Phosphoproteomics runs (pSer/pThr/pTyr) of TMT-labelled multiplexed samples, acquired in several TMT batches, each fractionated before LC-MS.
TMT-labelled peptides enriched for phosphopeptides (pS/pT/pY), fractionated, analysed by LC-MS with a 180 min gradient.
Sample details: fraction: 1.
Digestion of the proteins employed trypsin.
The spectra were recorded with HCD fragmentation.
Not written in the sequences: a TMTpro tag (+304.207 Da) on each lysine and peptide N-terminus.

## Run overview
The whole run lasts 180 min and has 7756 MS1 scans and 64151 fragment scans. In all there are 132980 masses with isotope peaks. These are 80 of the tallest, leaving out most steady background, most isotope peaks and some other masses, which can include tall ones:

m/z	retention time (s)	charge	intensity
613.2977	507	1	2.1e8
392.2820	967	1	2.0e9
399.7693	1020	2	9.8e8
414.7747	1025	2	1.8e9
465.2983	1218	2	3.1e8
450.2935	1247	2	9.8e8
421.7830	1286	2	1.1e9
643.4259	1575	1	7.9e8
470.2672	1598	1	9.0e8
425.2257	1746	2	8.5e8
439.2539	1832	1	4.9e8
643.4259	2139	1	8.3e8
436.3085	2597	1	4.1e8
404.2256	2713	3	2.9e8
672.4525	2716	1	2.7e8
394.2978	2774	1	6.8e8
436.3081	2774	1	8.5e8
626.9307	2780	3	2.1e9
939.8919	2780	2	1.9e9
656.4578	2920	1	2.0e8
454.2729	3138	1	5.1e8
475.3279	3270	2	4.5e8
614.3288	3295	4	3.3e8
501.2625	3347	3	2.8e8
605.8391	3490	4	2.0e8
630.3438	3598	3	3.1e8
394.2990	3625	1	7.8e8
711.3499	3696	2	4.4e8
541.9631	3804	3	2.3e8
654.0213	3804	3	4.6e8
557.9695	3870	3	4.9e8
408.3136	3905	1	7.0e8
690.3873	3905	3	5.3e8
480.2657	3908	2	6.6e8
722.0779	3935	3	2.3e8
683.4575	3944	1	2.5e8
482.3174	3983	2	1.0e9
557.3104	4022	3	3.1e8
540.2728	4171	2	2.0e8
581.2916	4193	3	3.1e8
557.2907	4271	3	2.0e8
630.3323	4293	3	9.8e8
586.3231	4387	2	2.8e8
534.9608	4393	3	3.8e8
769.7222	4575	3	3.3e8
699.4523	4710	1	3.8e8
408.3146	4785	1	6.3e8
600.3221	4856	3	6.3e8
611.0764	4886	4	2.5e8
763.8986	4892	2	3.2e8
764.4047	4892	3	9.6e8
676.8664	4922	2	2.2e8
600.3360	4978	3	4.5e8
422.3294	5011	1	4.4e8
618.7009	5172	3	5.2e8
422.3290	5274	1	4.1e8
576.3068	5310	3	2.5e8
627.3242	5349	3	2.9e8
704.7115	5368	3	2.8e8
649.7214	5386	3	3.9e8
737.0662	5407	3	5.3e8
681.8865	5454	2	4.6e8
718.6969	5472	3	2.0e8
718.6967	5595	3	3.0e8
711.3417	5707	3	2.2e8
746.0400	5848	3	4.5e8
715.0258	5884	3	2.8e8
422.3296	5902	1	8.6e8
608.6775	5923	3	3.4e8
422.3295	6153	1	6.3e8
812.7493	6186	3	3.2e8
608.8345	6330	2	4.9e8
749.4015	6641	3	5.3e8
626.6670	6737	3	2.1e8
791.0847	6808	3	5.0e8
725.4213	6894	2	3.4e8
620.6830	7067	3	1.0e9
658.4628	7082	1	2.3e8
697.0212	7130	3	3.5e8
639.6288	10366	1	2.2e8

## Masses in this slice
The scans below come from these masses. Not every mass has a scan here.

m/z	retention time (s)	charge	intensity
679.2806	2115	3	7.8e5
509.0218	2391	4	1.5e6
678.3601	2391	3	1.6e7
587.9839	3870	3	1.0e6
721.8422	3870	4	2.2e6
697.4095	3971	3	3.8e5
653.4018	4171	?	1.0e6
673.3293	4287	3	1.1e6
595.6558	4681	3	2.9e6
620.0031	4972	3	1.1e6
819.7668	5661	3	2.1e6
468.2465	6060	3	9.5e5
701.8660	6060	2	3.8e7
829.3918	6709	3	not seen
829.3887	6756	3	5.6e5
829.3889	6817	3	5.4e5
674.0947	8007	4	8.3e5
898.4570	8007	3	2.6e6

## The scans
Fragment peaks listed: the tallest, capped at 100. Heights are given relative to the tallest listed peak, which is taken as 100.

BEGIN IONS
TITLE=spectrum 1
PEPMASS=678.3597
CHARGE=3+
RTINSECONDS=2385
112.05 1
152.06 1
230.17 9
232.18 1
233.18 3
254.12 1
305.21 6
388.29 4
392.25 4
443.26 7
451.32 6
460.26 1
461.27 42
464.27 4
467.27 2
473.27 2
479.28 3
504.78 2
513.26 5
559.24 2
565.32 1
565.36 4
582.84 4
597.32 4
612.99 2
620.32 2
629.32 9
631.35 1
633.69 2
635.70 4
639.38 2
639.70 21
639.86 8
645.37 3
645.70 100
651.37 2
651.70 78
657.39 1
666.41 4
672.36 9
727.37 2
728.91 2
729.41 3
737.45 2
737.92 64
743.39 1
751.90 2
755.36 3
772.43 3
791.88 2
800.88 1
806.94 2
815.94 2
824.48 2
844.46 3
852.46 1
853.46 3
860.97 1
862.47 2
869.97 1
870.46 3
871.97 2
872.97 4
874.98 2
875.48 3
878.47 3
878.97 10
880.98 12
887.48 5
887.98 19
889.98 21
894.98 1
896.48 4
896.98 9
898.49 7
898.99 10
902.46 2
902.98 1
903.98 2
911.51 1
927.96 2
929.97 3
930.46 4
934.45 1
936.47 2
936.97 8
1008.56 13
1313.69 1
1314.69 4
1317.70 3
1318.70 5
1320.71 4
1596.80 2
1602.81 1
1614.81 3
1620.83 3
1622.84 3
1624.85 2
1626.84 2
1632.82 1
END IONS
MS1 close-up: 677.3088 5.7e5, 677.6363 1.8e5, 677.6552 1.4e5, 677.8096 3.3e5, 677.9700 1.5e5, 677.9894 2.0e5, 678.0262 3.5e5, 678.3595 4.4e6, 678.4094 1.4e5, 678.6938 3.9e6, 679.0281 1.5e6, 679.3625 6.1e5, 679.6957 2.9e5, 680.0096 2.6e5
Suggested sequence: SS[+79.9663]PVNRPSSATNK
Probability: 99%
Lower-ranked matches: none close
Peak labels:
* 305.21 = tag ion
* 392.25 = b1+
* 451.32 = y1+
* 461.27 = b2-H3PO4+
* 464.27 = b6-H3PO4++
* 467.27 = PVNR internal
* 504.78 = y7++
* 513.26 = b6++
* 559.24 = b2+
* 565.36 = y2+
* 582.84 = y8++
* 631.35 = y9-NH3++
* 639.86 = y9++
* 645.70 = p-H3PO4+++
* 657.39 = b4-H3PO4+
* 666.41 = y3+
* 672.36 = p-H2O+++
* 727.37 = a4+
* 728.91 = y11-H2O++
* 729.41 = y11-NH3++
* 737.45 = y4+
* 737.92 = y11++
* 755.36 = b4+
* 772.43 = y12-H3PO4++
* 791.88 = b12++
* 824.48 = y5+
* 911.51 = y6+
* 1008.56 = y7+

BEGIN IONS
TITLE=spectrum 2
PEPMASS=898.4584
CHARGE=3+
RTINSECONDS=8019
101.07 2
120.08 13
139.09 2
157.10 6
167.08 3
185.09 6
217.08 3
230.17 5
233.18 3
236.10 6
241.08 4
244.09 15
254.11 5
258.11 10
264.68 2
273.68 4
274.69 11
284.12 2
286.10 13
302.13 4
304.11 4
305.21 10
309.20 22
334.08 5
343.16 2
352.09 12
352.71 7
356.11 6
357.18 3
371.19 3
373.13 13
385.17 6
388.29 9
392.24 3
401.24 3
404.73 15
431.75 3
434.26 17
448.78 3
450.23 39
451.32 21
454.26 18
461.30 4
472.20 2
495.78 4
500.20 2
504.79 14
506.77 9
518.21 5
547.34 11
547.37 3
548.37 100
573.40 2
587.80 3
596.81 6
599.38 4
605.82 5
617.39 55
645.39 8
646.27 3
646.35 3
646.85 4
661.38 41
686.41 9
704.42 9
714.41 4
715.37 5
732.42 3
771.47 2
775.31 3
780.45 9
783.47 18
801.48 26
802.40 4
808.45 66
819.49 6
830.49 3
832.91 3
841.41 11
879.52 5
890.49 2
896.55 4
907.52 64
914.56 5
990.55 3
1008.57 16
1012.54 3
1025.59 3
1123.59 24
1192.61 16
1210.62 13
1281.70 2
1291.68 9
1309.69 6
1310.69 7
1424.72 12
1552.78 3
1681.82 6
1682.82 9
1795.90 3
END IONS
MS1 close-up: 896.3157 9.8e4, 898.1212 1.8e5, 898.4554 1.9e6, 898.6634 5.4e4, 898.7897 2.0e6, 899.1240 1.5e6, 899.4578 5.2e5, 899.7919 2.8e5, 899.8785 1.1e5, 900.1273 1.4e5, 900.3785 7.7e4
Suggested sequence: ELNFVTDSVDQELPSS[+79.9663]PK
Probability: 99%
Lower-ranked matches: none close
Peak labels:
* 101.07 = Q immonium
* 120.08 = F immonium
* 157.10 = PS-CO internal
* 167.08 = PS-H2O internal
* 185.09 = PS internal
* 217.08 = TD internal
* 244.09 = DQ internal
* 258.11 = QE internal
* 274.69 = y2++
* 284.12 = DSV-H2O internal
* 286.10 = TDS-H2O internal
* 302.13 = DSV internal
* 304.11 = TDS internal
* 305.21 = tag ion
* 309.20 = y3-H3PO4++
* 334.08 = PSS[+79.9663]-H2O internal
* 343.16 = VDQ internal
* 352.09 = PSS[+79.9663] internal
* 352.71 = y4-H3PO4++
* 371.19 = QEL internal
* 373.13 = DQE internal
* 401.24 = y5-H3PO4++
* 434.26 = b1+
* 450.23 = y5++
* 451.32 = y1+
* 472.20 = VDQE internal
* 506.77 = y6++
* 547.34 = b2+
* 548.37 = y2+
* 617.39 = y3-H3PO4+
* 661.38 = b3+
* 704.42 = y4-H3PO4+
* 715.37 = y3+
* 780.45 = a4+
* 801.48 = y5-H3PO4+
* 802.40 = y4+
* 808.45 = b4+
* 879.52 = a5+
* 890.49 = b5-NH3+
* 907.52 = b5+
* 914.56 = y6-H3PO4+
* 990.55 = b6-H2O+
* 1008.57 = b6+
* 1012.54 = y6+
* 1123.59 = b7+
* 1192.61 = b8-H2O+
* 1210.62 = b8+
* 1281.70 = a9+
* 1291.68 = b9-H2O+
* 1309.69 = b9+
* 1310.69 = b9+ iso1
* 1424.72 = b10+
* 1552.78 = b11+
* 1681.82 = b12+
* 1682.82 = b12+ iso1

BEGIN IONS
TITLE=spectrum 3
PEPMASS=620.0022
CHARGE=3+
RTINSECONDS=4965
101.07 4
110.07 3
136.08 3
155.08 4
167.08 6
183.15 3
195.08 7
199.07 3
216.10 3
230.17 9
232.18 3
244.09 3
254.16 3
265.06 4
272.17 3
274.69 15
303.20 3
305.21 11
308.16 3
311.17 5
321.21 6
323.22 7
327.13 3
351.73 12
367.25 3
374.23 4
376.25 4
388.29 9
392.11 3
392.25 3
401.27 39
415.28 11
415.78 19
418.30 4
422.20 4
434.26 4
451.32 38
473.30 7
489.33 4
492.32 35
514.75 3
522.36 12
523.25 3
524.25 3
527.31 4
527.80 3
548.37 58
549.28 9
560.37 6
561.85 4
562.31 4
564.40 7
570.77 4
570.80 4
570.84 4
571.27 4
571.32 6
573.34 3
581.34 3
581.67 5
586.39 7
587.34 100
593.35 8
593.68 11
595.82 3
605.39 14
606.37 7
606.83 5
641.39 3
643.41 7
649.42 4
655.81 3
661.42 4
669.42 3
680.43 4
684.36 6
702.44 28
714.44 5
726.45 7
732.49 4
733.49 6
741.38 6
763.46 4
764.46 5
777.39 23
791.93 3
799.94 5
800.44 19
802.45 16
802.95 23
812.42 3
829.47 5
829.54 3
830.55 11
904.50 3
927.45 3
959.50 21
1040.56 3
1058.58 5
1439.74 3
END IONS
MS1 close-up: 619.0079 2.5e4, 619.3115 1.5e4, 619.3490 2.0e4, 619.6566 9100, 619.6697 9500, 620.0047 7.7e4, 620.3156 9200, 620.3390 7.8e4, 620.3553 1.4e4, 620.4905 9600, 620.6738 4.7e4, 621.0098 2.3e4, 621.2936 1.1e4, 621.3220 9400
Suggested sequence: S[+79.9663]VLGADTQPGPK
Probability: 60%
Lower-ranked matches: none close
Peak labels:
* 101.07 = Q immonium
* 244.09 = GAD internal
* 274.69 = y2++
* 303.20 = y3++
* 305.21 = tag ion
* 351.73 = y4++
* 451.32 = y1+
* 473.30 = b2-H3PO4+
* 548.37 = y2+
* 586.39 = b3-H3PO4+
* 587.34 = p-H3PO4+++
* 605.39 = y3+
* 643.41 = b4-H3PO4+
* 684.36 = b3+
* 702.44 = y4+
* 714.44 = b5-H3PO4+
* 741.38 = b4+
* 812.42 = b5+
* 829.47 = b6-H3PO4+
* 927.45 = b6+
* 1058.58 = b8-H3PO4+

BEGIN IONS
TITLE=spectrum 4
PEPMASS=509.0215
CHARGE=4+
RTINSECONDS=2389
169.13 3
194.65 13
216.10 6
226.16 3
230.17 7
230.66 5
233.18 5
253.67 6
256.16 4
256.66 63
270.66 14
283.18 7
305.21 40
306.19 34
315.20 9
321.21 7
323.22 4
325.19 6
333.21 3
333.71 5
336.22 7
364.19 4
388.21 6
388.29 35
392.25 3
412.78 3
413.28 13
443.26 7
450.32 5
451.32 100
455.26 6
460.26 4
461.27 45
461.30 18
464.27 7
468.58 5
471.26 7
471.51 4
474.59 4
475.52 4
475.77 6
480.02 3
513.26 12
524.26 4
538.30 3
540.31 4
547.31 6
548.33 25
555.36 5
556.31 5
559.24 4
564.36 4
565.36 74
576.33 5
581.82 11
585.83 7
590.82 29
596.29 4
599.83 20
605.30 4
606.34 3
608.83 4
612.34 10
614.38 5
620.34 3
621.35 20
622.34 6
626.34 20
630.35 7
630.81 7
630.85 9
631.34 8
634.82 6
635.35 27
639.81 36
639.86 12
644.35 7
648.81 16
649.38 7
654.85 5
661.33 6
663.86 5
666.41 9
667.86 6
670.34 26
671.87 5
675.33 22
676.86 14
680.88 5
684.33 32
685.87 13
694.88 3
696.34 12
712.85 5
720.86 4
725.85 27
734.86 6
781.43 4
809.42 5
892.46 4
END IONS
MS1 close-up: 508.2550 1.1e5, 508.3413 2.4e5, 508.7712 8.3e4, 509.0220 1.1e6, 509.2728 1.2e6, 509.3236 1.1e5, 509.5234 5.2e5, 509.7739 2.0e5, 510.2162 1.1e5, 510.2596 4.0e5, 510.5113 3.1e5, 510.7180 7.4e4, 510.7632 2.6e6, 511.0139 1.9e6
Same neutral mass as scan 1, at another charge and at about the same time. Recurring here: that scan's b1+, b2+, b6++, y1+, y2+, y3+ and y9++.
Suggested sequence: SS[+79.9663]PVNRPSSATNK
Probability: 95%
Lower-ranked matches: none close
Peak labels:
* 216.10 = TN internal
* 226.16 = y1++
* 283.18 = y2++
* 305.21 = tag ion
* 325.19 = y3-NH3++
* 333.71 = y3++
* 392.25 = b1+
* 451.32 = y1+
* 461.27 = b2-H3PO4+
* 464.27 = b6-H3PO4++
* 513.26 = b6++
* 548.33 = y2-NH3+
* 556.31 = b8-H3PO4++
* 559.24 = b2+
* 565.36 = y2+
* 596.29 = b8-H2O++
* 599.83 = b9-H3PO4++
* 605.30 = b8++
* 630.85 = y9-H2O++
* 631.34 = y9-NH3++
* 635.35 = b10-H3PO4++
* 639.81 = b9-H2O++
* 639.86 = y9++
* 648.81 = b9++
* 649.38 = y3-NH3+
* 666.41 = y3+
* 675.33 = b10-H2O++
* 680.88 = y10-NH3++
* 684.33 = b10++
* 685.87 = b11-H3PO4++
* 725.85 = b11-H2O++
* 734.86 = b11++

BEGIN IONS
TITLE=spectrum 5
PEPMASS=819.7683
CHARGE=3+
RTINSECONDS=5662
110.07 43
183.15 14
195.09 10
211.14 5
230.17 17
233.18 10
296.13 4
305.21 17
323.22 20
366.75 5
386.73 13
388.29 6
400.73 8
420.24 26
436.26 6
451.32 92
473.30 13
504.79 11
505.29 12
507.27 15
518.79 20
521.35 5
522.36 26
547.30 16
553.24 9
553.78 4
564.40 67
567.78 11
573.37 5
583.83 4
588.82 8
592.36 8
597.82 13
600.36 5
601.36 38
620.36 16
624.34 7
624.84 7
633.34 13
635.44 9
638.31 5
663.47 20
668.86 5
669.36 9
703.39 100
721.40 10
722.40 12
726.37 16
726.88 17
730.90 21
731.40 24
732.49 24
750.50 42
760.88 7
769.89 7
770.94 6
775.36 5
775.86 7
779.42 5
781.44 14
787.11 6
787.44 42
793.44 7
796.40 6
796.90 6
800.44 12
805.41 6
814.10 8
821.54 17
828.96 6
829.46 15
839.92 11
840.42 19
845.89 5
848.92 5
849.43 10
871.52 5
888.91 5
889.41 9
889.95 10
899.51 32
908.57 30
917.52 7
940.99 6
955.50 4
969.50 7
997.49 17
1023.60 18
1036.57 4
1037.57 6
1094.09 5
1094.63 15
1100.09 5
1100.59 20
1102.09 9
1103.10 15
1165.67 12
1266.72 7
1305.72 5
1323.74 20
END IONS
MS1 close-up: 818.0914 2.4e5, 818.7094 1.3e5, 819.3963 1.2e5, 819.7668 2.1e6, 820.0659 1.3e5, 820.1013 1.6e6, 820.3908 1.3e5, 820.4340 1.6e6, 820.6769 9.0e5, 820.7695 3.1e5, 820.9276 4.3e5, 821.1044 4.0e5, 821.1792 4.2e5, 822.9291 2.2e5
Suggested sequence: DSLT[+79.9663]PVHGTAADSASVLK
Probability: 98%
Lower-ranked matches: none close
Peak labels:
* 110.07 = H immonium
* 195.09 = HG internal
* 296.13 = HGT internal
* 305.21 = tag ion
* 366.75 = y4-H2O++
* 420.24 = b1+
* 451.32 = y1+
* 507.27 = b2+
* 518.79 = b7-H3PO4++
* 547.30 = b8-H3PO4++
* 564.40 = y2+
* 567.78 = b7++
* 592.36 = a3+
* 597.82 = b9-H3PO4++
* 620.36 = b3+
* 633.34 = b10-H3PO4++
* 663.47 = y3+
* 668.86 = b11-H3PO4++
* 703.39 = b4-H3PO4+
* 726.37 = b12-H3PO4++
* 726.88 = b12-H3PO4++ iso1
* 730.90 = y12++
* 731.40 = y12++ iso1
* 732.49 = y4-H2O+
* 750.50 = y4+
* 769.89 = b13-H3PO4++
* 775.36 = b12++
* 775.86 = b12++ iso1
* 787.11 = p-H3PO4+++
* 800.44 = b5-H3PO4+
* 805.41 = b14-H3PO4++
* 814.10 = p-NH3+++
* 821.54 = y5+
* 828.96 = y14++
* 848.92 = b15-H3PO4++
* 888.91 = b15-H2O++
* 889.41 = b15-H2O++ iso1
* 899.51 = b6-H3PO4+
* 908.57 = y6+
* 969.50 = a6+
* 997.49 = b6+
* 1023.60 = y7+
* 1036.57 = b7-H3PO4+
* 1094.63 = y8+
* 1165.67 = y9+
* 1266.72 = y10+
* 1305.72 = y11-H2O+
* 1323.74 = y11+

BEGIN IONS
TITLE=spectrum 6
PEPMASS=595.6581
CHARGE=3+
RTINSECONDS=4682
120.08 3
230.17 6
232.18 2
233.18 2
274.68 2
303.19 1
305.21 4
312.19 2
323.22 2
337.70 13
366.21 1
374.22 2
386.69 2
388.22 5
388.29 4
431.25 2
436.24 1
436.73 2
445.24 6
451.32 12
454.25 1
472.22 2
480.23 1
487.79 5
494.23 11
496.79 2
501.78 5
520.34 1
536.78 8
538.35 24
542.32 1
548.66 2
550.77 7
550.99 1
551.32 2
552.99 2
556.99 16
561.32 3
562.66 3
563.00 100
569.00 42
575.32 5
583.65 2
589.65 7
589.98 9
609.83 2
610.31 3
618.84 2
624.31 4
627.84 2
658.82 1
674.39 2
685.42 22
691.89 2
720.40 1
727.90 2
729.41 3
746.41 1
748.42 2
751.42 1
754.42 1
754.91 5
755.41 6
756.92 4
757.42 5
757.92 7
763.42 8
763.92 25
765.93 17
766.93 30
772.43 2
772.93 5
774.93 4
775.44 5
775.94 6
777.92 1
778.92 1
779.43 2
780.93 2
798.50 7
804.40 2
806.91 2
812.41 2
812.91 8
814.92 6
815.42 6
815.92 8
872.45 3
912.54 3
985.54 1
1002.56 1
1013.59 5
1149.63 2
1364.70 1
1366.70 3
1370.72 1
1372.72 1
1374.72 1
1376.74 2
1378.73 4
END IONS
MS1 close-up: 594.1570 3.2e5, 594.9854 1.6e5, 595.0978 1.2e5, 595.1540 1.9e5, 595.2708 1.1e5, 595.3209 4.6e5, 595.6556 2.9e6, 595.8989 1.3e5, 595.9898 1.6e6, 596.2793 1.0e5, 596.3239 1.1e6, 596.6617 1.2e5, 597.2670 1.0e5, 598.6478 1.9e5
Suggested sequence: SRGS[+79.9663]TNLFSK
Probability: 95%
Lower-ranked matches: none close
Peak labels:
* 120.08 = F immonium
* 274.68 = b2++
* 303.19 = b3++
* 305.21 = tag ion
* 337.70 = b4-H3PO4++
* 386.69 = b4++
* 388.22 = b5-H3PO4++
* 445.24 = b6-H3PO4++
* 451.32 = y1+
* 494.23 = b6++
* 501.78 = b7-H3PO4++
* 520.34 = y2-H2O+
* 538.35 = y2+
* 550.77 = b7++
* 563.00 = p-H3PO4+++
* 575.32 = b8-H3PO4++
* 589.65 = p-H2O+++
* 589.98 = p-NH3+++
* 610.31 = y8-H2O++
* 618.84 = b9-H3PO4++
* 624.31 = b8++
* 658.82 = b9-H2O++
* 674.39 = b4-H3PO4+
* 685.42 = y3+
* 775.44 = b5-H3PO4+
* 798.50 = y4+
* 912.54 = y5+
* 1002.56 = b7-H3PO4+
* 1013.59 = y6+
* 1149.63 = b8-H3PO4+

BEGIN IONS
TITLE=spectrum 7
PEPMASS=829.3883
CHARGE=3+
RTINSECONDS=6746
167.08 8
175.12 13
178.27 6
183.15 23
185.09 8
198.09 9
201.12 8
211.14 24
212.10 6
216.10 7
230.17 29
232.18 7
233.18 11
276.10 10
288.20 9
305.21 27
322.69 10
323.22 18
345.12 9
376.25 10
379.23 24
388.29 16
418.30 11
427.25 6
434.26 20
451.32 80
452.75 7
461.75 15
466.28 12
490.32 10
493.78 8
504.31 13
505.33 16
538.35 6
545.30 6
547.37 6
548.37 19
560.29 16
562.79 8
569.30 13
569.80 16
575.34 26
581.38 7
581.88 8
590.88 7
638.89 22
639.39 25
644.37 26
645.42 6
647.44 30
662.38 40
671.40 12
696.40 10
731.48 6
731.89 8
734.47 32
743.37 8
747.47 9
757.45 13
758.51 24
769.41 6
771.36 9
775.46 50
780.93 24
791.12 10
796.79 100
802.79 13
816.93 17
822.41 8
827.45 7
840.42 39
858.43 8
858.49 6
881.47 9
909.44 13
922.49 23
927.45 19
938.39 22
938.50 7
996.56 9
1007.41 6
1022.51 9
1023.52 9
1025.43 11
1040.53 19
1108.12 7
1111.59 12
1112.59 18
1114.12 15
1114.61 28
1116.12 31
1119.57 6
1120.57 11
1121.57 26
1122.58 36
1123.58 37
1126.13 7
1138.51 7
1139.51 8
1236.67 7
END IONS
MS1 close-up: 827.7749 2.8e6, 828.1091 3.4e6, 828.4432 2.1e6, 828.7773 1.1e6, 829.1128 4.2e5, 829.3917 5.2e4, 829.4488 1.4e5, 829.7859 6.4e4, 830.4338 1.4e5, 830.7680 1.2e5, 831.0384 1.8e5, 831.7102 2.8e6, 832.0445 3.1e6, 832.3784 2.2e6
Suggested sequence: AQASLM[+15.9949]QSLLS[+79.9663]PSET[+79.9663]SSLR
Probability: 35%
Lower-ranked matches: AQASLM[+15.9949]QSLLS[+79.9663]PSETS[+79.9663]SLR 30%; AQASLM[+15.9949]QSLLS[+79.9663]PSETSS[+79.9663]LR 20%
Localization is not certain.
Peak labels under the best match:
* 175.12 = y1+
* 288.20 = y2+
* 305.21 = tag ion
* 376.25 = b1+
* 504.31 = b2+
* 545.30 = y5-H3PO4+
* 575.34 = b3+
* 644.37 = b4-H2O+
* 662.38 = b4+
* 757.45 = b5-H2O+
* 775.46 = b5+
* 858.43 = y8-H3PO4+
* 858.49 = b6-CH4SO+
* 922.49 = b6+
* 938.39 = y8-H2O+
* 1025.43 = y9-H3PO4+
* 1119.57 = b8-H2O+
* 1138.51 = y10-H3PO4+
* 1139.51 = y10-H3PO4+ iso1

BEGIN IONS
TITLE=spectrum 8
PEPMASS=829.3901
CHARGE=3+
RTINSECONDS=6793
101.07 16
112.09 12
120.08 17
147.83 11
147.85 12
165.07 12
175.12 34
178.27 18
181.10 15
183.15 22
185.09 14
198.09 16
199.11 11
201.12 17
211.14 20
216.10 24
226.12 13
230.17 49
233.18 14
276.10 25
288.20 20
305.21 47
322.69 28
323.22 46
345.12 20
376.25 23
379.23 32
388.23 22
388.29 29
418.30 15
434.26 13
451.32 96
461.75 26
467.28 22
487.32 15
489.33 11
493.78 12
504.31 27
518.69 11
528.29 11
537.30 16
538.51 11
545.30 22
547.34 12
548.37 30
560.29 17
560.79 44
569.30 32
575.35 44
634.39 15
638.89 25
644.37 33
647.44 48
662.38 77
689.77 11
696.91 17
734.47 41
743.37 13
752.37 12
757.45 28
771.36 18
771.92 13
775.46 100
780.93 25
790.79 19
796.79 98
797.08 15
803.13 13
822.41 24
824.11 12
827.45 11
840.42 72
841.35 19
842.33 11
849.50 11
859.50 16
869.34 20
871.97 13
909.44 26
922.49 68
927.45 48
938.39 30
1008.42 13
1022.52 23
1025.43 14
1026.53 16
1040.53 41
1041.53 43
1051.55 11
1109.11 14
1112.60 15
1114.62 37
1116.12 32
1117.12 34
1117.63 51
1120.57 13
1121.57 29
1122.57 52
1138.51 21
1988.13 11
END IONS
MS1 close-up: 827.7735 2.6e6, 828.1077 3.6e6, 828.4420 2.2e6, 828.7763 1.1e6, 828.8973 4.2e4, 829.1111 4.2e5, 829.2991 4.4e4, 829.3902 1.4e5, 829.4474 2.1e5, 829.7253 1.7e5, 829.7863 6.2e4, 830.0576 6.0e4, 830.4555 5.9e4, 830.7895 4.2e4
Suggested sequence: AQASLM[+15.9949]QSLLSPS[+79.9663]ETSS[+79.9663]LR
Probability: 40%
Lower-ranked matches: AQASLM[+15.9949]QSLLSPS[+79.9663]ETS[+79.9663]SLR 25%; AQASLM[+15.9949]QSLLSPS[+79.9663]ET[+79.9663]SSLR 25%
Localization is not certain.
Peak labels under the best match:
* 101.07 = Q immonium
* 112.09 = R-NH3 immonium
* 175.12 = y1+
* 288.20 = y2+
* 305.21 = tag ion
* 376.25 = b1+
* 504.31 = b2+
* 518.69 = y8++
* 545.30 = y5-H3PO4+
* 575.35 = b3+
* 634.39 = a4+
* 644.37 = b4-H2O+
* 662.38 = b4+
* 757.45 = b5-H2O+
* 775.46 = b5+
* 841.35 = y7-H3PO4+
* 922.49 = b6+
* 938.39 = y8-H3PO4+
* 1025.43 = y9-H3PO4+
* 1138.51 = y10-H3PO4+

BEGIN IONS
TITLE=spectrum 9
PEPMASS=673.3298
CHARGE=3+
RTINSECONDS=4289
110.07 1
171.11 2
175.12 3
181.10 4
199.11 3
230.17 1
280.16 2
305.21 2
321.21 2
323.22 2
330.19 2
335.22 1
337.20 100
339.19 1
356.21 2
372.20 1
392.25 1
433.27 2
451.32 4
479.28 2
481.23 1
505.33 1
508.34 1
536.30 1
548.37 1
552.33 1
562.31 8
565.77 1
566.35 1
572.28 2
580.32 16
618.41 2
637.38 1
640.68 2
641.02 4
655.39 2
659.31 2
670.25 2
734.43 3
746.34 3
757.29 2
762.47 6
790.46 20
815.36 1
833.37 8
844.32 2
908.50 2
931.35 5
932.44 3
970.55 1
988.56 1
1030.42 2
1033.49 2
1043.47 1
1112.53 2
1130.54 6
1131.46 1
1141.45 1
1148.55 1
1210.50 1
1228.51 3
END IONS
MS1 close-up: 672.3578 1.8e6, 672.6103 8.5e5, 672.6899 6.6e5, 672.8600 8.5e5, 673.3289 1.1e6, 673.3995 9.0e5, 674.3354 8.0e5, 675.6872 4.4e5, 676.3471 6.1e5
Suggested sequence: SSTPLPTVSSSAENT[+79.9663]R
Probability: 95%
Lower-ranked matches: none close
Peak labels:
* 175.12 = y1+
* 305.21 = tag ion
* 372.20 = y3-H3PO4+
* 392.25 = b1+
* 479.28 = b2+
* 552.33 = a3+
* 562.31 = b3-H2O+
* 565.77 = y11-H3PO4++
* 572.28 = y5-H3PO4+
* 580.32 = b3+
* 659.31 = y6-H3PO4+
* 670.25 = y5+
* 746.34 = y7-H3PO4+
* 757.29 = y6+
* 762.47 = a5+
* 790.46 = b5+
* 833.37 = y8-H3PO4+
* 844.32 = y7+
* 931.35 = y8+
* 932.44 = y9-H3PO4+
* 970.55 = b7-H2O+
* 988.56 = b7+
* 1030.42 = y9+
* 1033.49 = y10-H3PO4+
* 1130.54 = y11-H3PO4+
* 1131.46 = y10+
* 1210.50 = y11-H2O+
* 1228.51 = y11+

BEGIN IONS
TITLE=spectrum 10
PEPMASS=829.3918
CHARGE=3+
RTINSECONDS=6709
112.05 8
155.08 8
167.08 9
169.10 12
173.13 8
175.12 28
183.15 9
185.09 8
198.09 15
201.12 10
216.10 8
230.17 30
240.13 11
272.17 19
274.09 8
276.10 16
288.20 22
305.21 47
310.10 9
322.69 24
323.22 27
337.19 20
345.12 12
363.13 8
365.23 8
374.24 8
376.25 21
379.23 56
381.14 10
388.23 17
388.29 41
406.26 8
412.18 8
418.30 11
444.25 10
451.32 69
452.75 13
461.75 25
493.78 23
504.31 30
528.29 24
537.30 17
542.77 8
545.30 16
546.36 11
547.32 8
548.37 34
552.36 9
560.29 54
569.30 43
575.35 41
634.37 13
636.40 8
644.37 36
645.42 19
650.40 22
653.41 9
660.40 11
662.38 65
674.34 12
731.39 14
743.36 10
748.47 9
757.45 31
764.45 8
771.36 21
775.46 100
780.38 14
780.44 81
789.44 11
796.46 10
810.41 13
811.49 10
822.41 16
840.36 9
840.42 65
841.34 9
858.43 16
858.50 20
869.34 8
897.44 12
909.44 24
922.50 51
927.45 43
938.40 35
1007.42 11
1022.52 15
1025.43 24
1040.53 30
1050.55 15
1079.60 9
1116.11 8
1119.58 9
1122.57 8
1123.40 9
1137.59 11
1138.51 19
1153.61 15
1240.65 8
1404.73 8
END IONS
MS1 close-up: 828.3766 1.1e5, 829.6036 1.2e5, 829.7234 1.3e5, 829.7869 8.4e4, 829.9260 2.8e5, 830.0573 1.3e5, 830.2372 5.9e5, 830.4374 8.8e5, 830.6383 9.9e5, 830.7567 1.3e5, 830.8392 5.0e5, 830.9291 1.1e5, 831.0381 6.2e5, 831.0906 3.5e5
Suggested sequence: AQASLM[+15.9949]QSLLS[+79.9663]PSETSS[+79.9663]LR
Probability: 30%
Lower-ranked matches: AQASLM[+15.9949]QSLLSPS[+79.9663]ETSS[+79.9663]LR 25%; AQASLM[+15.9949]QSLLS[+79.9663]PSETS[+79.9663]SLR 20%; AQASLM[+15.9949]QSLLSPS[+79.9663]ETS[+79.9663]SLR 15%
Localization is not certain.
Peak labels under the best match:
* 175.12 = y1+
* 288.20 = y2+
* 305.21 = tag ion
* 345.12 = M[+15.9949]QS-H2O internal
* 363.13 = M[+15.9949]QS internal
* 376.25 = b1+
* 444.25 = y4-H3PO4+
* 504.31 = b2+
* 545.30 = y5-H3PO4+
* 575.35 = b3+
* 644.37 = b4-H2O+
* 662.38 = b4+
* 674.34 = y6-H3PO4+
* 757.45 = b5-H2O+
* 775.46 = b5+
* 841.34 = y7-H2O+
* 858.43 = y8-H3PO4+
* 858.50 = b6-CH4SO+
* 922.50 = b6+
* 938.40 = y8-H2O+
* 1025.43 = y9-H3PO4+
* 1050.55 = b7+
* 1119.58 = b8-H2O+
* 1123.40 = y9+
* 1137.59 = b8+
* 1138.51 = y10-H3PO4+

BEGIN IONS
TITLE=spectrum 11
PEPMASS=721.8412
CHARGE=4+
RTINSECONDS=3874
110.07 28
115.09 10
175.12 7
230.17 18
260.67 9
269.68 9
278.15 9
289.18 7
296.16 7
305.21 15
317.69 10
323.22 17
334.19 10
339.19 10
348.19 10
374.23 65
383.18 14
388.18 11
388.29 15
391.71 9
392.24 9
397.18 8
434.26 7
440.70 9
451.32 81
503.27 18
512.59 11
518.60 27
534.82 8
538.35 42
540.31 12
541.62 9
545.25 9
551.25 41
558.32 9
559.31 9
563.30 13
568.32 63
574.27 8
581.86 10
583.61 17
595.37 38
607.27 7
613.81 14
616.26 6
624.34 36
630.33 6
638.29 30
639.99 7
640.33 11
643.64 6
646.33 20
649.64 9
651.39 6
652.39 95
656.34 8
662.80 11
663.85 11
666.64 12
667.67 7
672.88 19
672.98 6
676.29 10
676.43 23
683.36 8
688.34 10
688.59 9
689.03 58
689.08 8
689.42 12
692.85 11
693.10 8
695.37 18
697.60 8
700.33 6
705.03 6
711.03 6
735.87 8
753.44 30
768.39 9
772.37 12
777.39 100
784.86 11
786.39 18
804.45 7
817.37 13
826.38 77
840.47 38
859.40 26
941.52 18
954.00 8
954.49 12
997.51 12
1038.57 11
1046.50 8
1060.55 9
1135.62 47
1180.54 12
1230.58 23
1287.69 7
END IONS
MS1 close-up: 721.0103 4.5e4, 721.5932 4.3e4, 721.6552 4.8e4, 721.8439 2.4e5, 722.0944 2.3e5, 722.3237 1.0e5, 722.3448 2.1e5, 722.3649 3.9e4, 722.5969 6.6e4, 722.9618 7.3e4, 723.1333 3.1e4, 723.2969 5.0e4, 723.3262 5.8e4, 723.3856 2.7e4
Suggested sequence: S[+79.9663]PSHSSSNRPFT[+79.9663]PPTSTGGSK
Probability: 95%
Lower-ranked matches: none close
Peak labels:
* 110.07 = H immonium
* 260.67 = y2-H2O++
* 269.68 = y2++
* 278.15 = PPT-H2O internal
* 289.18 = y3-H2O++
* 296.16 = PPT internal
* 305.21 = tag ion
* 317.69 = y4-H2O++
* 348.19 = b4-H3PO4++
* 388.18 = b4-H2O++
* 391.71 = b5-H3PO4++
* 397.18 = b4++
* 440.70 = b5++
* 451.32 = y1+
* 538.35 = y2+
* 551.25 = b2-H2O+
* 558.32 = b3-H3PO4+
* 559.31 = y9-H2O++
* 568.32 = y9++
* 595.37 = y3+
* 613.81 = b9-H3PO4++
* 616.26 = b13+++
* 638.29 = b3-H2O+
* 639.99 = y15+++
* 640.33 = y15+++ iso1
* 652.39 = y4+
* 662.80 = b9++
* 695.37 = b4-H3PO4+
* 735.87 = b11-H3PO4++
* 753.44 = y5+
* 772.37 = y12-NH3++
* 784.86 = b11++
* 826.38 = b12-H3PO4++
* 840.47 = y6+
* 941.52 = y7+
* 954.00 = y16-H3PO4++
* 954.49 = y16-H3PO4++ iso1
* 997.51 = y17-H3PO4++
* 1038.57 = y8+
* 1046.50 = y17++
* 1135.62 = y9+

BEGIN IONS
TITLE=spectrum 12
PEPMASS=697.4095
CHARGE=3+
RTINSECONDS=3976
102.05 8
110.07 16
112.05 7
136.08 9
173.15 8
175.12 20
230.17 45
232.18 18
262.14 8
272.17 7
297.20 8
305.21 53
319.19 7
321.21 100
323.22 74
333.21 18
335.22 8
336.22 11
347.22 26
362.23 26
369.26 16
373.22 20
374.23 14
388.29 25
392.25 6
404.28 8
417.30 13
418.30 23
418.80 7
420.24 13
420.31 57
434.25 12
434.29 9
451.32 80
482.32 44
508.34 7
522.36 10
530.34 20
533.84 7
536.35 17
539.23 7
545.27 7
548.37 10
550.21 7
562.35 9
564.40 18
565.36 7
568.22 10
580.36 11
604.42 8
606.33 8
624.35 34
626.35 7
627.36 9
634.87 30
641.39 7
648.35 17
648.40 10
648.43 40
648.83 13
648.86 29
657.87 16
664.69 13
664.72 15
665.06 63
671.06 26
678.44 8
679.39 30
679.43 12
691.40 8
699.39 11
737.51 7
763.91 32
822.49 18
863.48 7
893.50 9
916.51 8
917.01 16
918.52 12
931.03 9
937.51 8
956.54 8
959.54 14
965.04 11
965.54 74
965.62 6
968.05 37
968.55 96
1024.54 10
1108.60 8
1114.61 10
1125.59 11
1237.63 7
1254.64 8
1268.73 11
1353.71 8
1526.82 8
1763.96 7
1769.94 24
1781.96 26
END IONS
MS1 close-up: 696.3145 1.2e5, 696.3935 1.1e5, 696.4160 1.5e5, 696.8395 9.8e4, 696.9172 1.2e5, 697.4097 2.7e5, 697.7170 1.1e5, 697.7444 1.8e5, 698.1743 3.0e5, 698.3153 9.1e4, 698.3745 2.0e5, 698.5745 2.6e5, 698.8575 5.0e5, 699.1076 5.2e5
Suggested sequence: KVETSDEEIK
Probability: 99%
Lower-ranked matches: none close
Peak labels:
* 102.05 = E immonium
* 305.21 = tag ion
* 347.22 = y3++
* 369.26 = b1++
* 418.80 = b2++
* 434.29 = y1-NH3+
* 451.32 = y1+
* 533.84 = b4++
* 564.40 = y2+
* 626.35 = b6-NH3++
* 634.87 = b6++
* 691.40 = p-H2O+++
* 699.39 = b7++
* 737.51 = b1+
* 763.91 = b8++
* 822.49 = y4+
* 937.51 = y5+
* 965.62 = b3+
* 1024.54 = y6+
* 1125.59 = y7+
* 1254.64 = y8+
* 1268.73 = b6+
* 1353.71 = y9+
* 1526.82 = b8+

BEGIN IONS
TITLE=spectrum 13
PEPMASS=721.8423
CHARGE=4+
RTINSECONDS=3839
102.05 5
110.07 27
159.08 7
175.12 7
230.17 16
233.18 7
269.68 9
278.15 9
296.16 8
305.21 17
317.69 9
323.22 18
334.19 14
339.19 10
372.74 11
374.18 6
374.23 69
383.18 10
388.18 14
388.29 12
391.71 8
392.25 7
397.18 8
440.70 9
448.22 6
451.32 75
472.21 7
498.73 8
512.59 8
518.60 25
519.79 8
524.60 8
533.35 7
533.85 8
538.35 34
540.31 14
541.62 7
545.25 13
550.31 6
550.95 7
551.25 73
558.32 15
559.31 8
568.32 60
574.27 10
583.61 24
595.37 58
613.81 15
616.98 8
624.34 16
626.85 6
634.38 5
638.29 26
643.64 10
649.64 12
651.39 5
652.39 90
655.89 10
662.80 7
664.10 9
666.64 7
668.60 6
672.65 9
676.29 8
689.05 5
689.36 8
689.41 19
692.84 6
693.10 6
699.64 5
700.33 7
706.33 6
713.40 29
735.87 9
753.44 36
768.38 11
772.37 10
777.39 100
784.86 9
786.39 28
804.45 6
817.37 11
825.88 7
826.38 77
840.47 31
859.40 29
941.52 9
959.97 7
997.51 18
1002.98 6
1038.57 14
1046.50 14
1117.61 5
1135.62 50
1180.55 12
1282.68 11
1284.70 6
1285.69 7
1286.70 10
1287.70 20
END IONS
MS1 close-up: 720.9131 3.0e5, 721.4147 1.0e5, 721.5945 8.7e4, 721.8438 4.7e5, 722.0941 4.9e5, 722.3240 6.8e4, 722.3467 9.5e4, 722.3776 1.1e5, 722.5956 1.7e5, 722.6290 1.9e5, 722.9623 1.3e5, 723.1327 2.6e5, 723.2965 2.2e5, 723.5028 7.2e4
Same precursor as scan 11. The peaks in common include that scan's y4+, y5+, y6+, y7+, y8+, y9+, y9++ and y17++.
Suggested sequence: S[+79.9663]PSHSSSNRPFT[+79.9663]PPTSTGGSK
Probability: 99%
Lower-ranked matches: none close
Peak labels:
* 110.07 = H immonium
* 159.08 = TG internal
* 269.68 = y2++
* 278.15 = PPT-H2O internal
* 296.16 = PPT internal
* 305.21 = tag ion
* 317.69 = y4-H2O++
* 388.18 = b4-H2O++
* 391.71 = b5-H3PO4++
* 397.18 = b4++
* 440.70 = b5++
* 451.32 = y1+
* 472.21 = b1+
* 519.79 = y8++
* 538.35 = y2+
* 551.25 = b2-H2O+
* 558.32 = b3-H3PO4+
* 559.31 = y9-H2O++
* 568.32 = y9++
* 595.37 = y3+
* 613.81 = b9-H3PO4++
* 634.38 = y4-H2O+
* 638.29 = b3-H2O+
* 652.39 = y4+
* 662.80 = b9++
* 735.87 = b11-H3PO4++
* 753.44 = y5+
* 772.37 = y12-NH3++
* 784.86 = b11++
* 826.38 = b12-H3PO4++
* 840.47 = y6+
* 941.52 = y7+
* 997.51 = y17-H3PO4++
* 1002.98 = y16++
* 1038.57 = y8+
* 1046.50 = y17++
* 1117.61 = y9-H2O+
* 1135.62 = y9+

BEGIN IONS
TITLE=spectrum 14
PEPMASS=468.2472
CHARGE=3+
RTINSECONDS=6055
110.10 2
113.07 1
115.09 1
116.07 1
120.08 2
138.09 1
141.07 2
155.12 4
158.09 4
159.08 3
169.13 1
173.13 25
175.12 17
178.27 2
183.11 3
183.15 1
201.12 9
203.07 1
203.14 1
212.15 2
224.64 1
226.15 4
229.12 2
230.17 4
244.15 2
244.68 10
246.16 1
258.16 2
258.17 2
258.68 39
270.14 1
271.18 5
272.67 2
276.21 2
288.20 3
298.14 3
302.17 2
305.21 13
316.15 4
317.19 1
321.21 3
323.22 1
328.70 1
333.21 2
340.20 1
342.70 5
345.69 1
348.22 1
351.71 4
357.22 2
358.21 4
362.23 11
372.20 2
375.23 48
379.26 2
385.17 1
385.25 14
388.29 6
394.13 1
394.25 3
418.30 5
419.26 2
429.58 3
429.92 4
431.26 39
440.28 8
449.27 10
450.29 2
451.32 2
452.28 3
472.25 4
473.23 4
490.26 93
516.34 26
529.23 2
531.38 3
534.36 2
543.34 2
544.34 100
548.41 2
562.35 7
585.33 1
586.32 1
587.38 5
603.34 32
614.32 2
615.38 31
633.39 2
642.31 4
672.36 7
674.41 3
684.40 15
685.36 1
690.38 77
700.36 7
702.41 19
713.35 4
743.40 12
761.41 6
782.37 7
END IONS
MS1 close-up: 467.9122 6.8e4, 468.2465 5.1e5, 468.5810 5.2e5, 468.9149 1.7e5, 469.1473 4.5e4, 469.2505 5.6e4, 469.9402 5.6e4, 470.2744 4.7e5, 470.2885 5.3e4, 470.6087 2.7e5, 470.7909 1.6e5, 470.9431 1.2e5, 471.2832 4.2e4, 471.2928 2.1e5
Suggested sequence: GS[+79.9663]LASLDSLR
Probability: 99%
Lower-ranked matches: none close
Peak labels:
* 141.07 = AS-H2O internal
* 158.09 = y1-NH3+
* 159.08 = AS internal
* 173.13 = SL-CO internal
* 175.12 = y1+
* 183.11 = SL-H2O internal
* 201.12 = SL internal
* 203.07 = DS internal
* 229.12 = LD internal
* 271.18 = y2-NH3+
* 288.20 = y2+
* 298.14 = SLD-H2O internal
* 302.17 = y5++
* 305.21 = tag ion
* 316.15 = SLD internal
* 345.69 = y6++
* 357.22 = y3-H2O+
* 358.21 = y3-NH3+
* 362.23 = b1+
* 372.20 = y7-H2O++
* 375.23 = y3+
* 431.26 = b2-H3PO4+
* 472.25 = y4-H2O+
* 473.23 = y4-NH3+
* 490.26 = y4+
* 529.23 = b2+
* 544.34 = b3-H3PO4+
* 585.33 = y5-H2O+
* 586.32 = y5-NH3+
* 603.34 = y5+
* 614.32 = a3+
* 615.38 = b4-H3PO4+
* 642.31 = b3+
* 672.36 = y6-H2O+
* 685.36 = a4+
* 690.38 = y6+
* 702.41 = b5-H3PO4+
* 713.35 = b4+
* 743.40 = y7-H2O+
* 761.41 = y7+
* 782.37 = b5-H2O+

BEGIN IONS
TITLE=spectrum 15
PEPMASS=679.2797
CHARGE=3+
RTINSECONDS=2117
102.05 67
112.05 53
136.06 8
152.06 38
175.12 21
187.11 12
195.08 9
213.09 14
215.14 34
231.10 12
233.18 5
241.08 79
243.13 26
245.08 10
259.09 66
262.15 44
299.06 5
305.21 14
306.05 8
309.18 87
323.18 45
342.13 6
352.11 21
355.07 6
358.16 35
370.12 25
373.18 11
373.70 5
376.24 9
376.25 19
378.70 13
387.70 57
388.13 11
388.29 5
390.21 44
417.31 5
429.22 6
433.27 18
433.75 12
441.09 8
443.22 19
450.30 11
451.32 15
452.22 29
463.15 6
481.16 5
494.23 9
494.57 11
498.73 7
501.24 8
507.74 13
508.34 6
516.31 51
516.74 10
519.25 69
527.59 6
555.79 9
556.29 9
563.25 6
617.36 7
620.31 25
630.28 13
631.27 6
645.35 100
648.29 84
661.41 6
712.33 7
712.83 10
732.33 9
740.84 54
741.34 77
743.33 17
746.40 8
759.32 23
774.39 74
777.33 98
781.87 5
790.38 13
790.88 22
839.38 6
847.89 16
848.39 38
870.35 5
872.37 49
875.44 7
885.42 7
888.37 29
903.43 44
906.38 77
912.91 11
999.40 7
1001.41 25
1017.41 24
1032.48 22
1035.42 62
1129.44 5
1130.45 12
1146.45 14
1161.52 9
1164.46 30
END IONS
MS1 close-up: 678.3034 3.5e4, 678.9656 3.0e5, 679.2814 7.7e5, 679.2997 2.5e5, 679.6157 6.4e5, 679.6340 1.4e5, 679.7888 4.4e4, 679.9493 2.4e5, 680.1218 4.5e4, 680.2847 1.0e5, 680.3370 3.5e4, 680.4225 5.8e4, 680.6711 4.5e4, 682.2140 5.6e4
Suggested sequence: AGT[+79.9663]EEEEEEEEQSR
Probability: 99%
Lower-ranked matches: none close
Peak labels:
* 102.05 = E immonium
* 175.12 = y1+
* 231.10 = EE-CO internal
* 241.08 = EE-H2O internal
* 259.09 = EE internal
* 262.15 = y2+
* 305.21 = tag ion
* 370.12 = EEE-H2O internal
* 373.18 = y3-NH3+
* 376.25 = b1+
* 388.13 = EEE internal
* 390.21 = y3+
* 433.27 = b2+
* 501.24 = y4-H2O+
* 516.31 = b3-H3PO4+
* 519.25 = y4+
* 630.28 = y5-H2O+
* 631.27 = y5-NH3+
* 645.35 = b4-H3PO4+
* 648.29 = y5+
* 743.33 = b4+
* 759.32 = y6-H2O+
* 774.39 = b5-H3PO4+
* 777.33 = y6+
* 872.37 = b5+
* 888.37 = y7-H2O+
* 903.43 = b6-H3PO4+
* 906.38 = y7+
* 1001.41 = b6+
* 1017.41 = y8-H2O+
* 1032.48 = b7-H3PO4+
* 1035.42 = y8+
* 1130.45 = b7+
* 1146.45 = y9-H2O+
* 1161.52 = b8-H3PO4+
* 1164.46 = y9+

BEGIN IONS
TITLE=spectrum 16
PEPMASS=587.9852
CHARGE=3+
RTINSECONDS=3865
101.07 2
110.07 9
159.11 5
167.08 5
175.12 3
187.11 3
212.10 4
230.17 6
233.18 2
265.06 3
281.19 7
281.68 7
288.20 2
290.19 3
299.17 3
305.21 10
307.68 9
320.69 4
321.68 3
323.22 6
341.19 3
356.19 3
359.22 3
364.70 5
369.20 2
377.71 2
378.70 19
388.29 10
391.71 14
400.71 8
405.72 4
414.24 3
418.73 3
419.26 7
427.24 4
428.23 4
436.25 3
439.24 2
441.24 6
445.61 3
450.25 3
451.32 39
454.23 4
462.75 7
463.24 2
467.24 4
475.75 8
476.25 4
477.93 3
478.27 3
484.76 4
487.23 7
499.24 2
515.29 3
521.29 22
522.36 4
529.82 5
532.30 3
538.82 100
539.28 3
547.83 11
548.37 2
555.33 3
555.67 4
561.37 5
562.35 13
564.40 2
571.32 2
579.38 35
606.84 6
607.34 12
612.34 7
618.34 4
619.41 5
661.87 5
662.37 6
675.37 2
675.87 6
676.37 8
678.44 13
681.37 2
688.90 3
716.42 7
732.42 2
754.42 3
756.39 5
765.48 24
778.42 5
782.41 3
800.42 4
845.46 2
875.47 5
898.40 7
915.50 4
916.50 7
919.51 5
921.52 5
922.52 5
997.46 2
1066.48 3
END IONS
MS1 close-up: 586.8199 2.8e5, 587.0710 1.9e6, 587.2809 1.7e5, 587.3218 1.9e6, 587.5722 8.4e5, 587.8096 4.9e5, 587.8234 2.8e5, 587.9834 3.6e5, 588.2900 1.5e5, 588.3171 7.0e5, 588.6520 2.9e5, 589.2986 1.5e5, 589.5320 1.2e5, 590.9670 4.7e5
Suggested sequence: NTS[+79.9663]PNVSVQK
Probability: 60%
Lower-ranked matches: NT[+79.9663]SPNVSVQK 10%
Localization is not certain.
Peak labels under the best match:
* 101.07 = Q immonium
* 281.68 = y2-NH3++
* 290.19 = y2++
* 305.21 = tag ion
* 359.22 = y7+++
* 419.26 = b1+
* 451.32 = y1+
* 529.82 = y7-NH3++
* 561.37 = y2-H2O+
* 562.35 = y2-NH3+
* 579.38 = y2+
* 678.44 = y3+
* 765.48 = y4+
* 800.42 = b5-H3PO4+
* 898.40 = b5+
* 997.46 = b6+
* 1066.48 = b7-H2O+

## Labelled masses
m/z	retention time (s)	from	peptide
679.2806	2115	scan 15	AGT[+79.9663]EEEEEEEEQSR
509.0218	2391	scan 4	SS[+79.9663]PVNRPSSATNK
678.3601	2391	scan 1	SS[+79.9663]PVNRPSSATNK
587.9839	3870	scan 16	NTS[+79.9663]PNVSVQK (uncertain)
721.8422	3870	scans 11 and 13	S[+79.9663]PSHSSSNRPFT[+79.9663]PPTSTGGSK
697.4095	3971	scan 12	KVETSDEEIK
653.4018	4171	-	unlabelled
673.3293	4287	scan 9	SSTPLPTVSSSAENT[+79.9663]R
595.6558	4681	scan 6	SRGS[+79.9663]TNLFSK
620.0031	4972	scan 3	S[+79.9663]VLGADTQPGPK (uncertain)
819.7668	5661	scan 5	DSLT[+79.9663]PVHGTAADSASVLK
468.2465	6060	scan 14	GS[+79.9663]LASLDSLR
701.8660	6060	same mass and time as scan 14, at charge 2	GS[+79.9663]LASLDSLR
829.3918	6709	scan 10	AQASLM[+15.9949]QSLLS[+79.9663]PSETSS[+79.9663]LR (site uncertain)
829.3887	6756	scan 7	AQASLM[+15.9949]QSLLS[+79.9663]PSET[+79.9663]SSLR (site uncertain)
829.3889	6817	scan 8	AQASLM[+15.9949]QSLLSPS[+79.9663]ETSS[+79.9663]LR (site uncertain)
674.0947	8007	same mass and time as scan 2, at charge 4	ELNFVTDSVDQELPSS[+79.9663]PK
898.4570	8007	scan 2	ELNFVTDSVDQELPSS[+79.9663]PK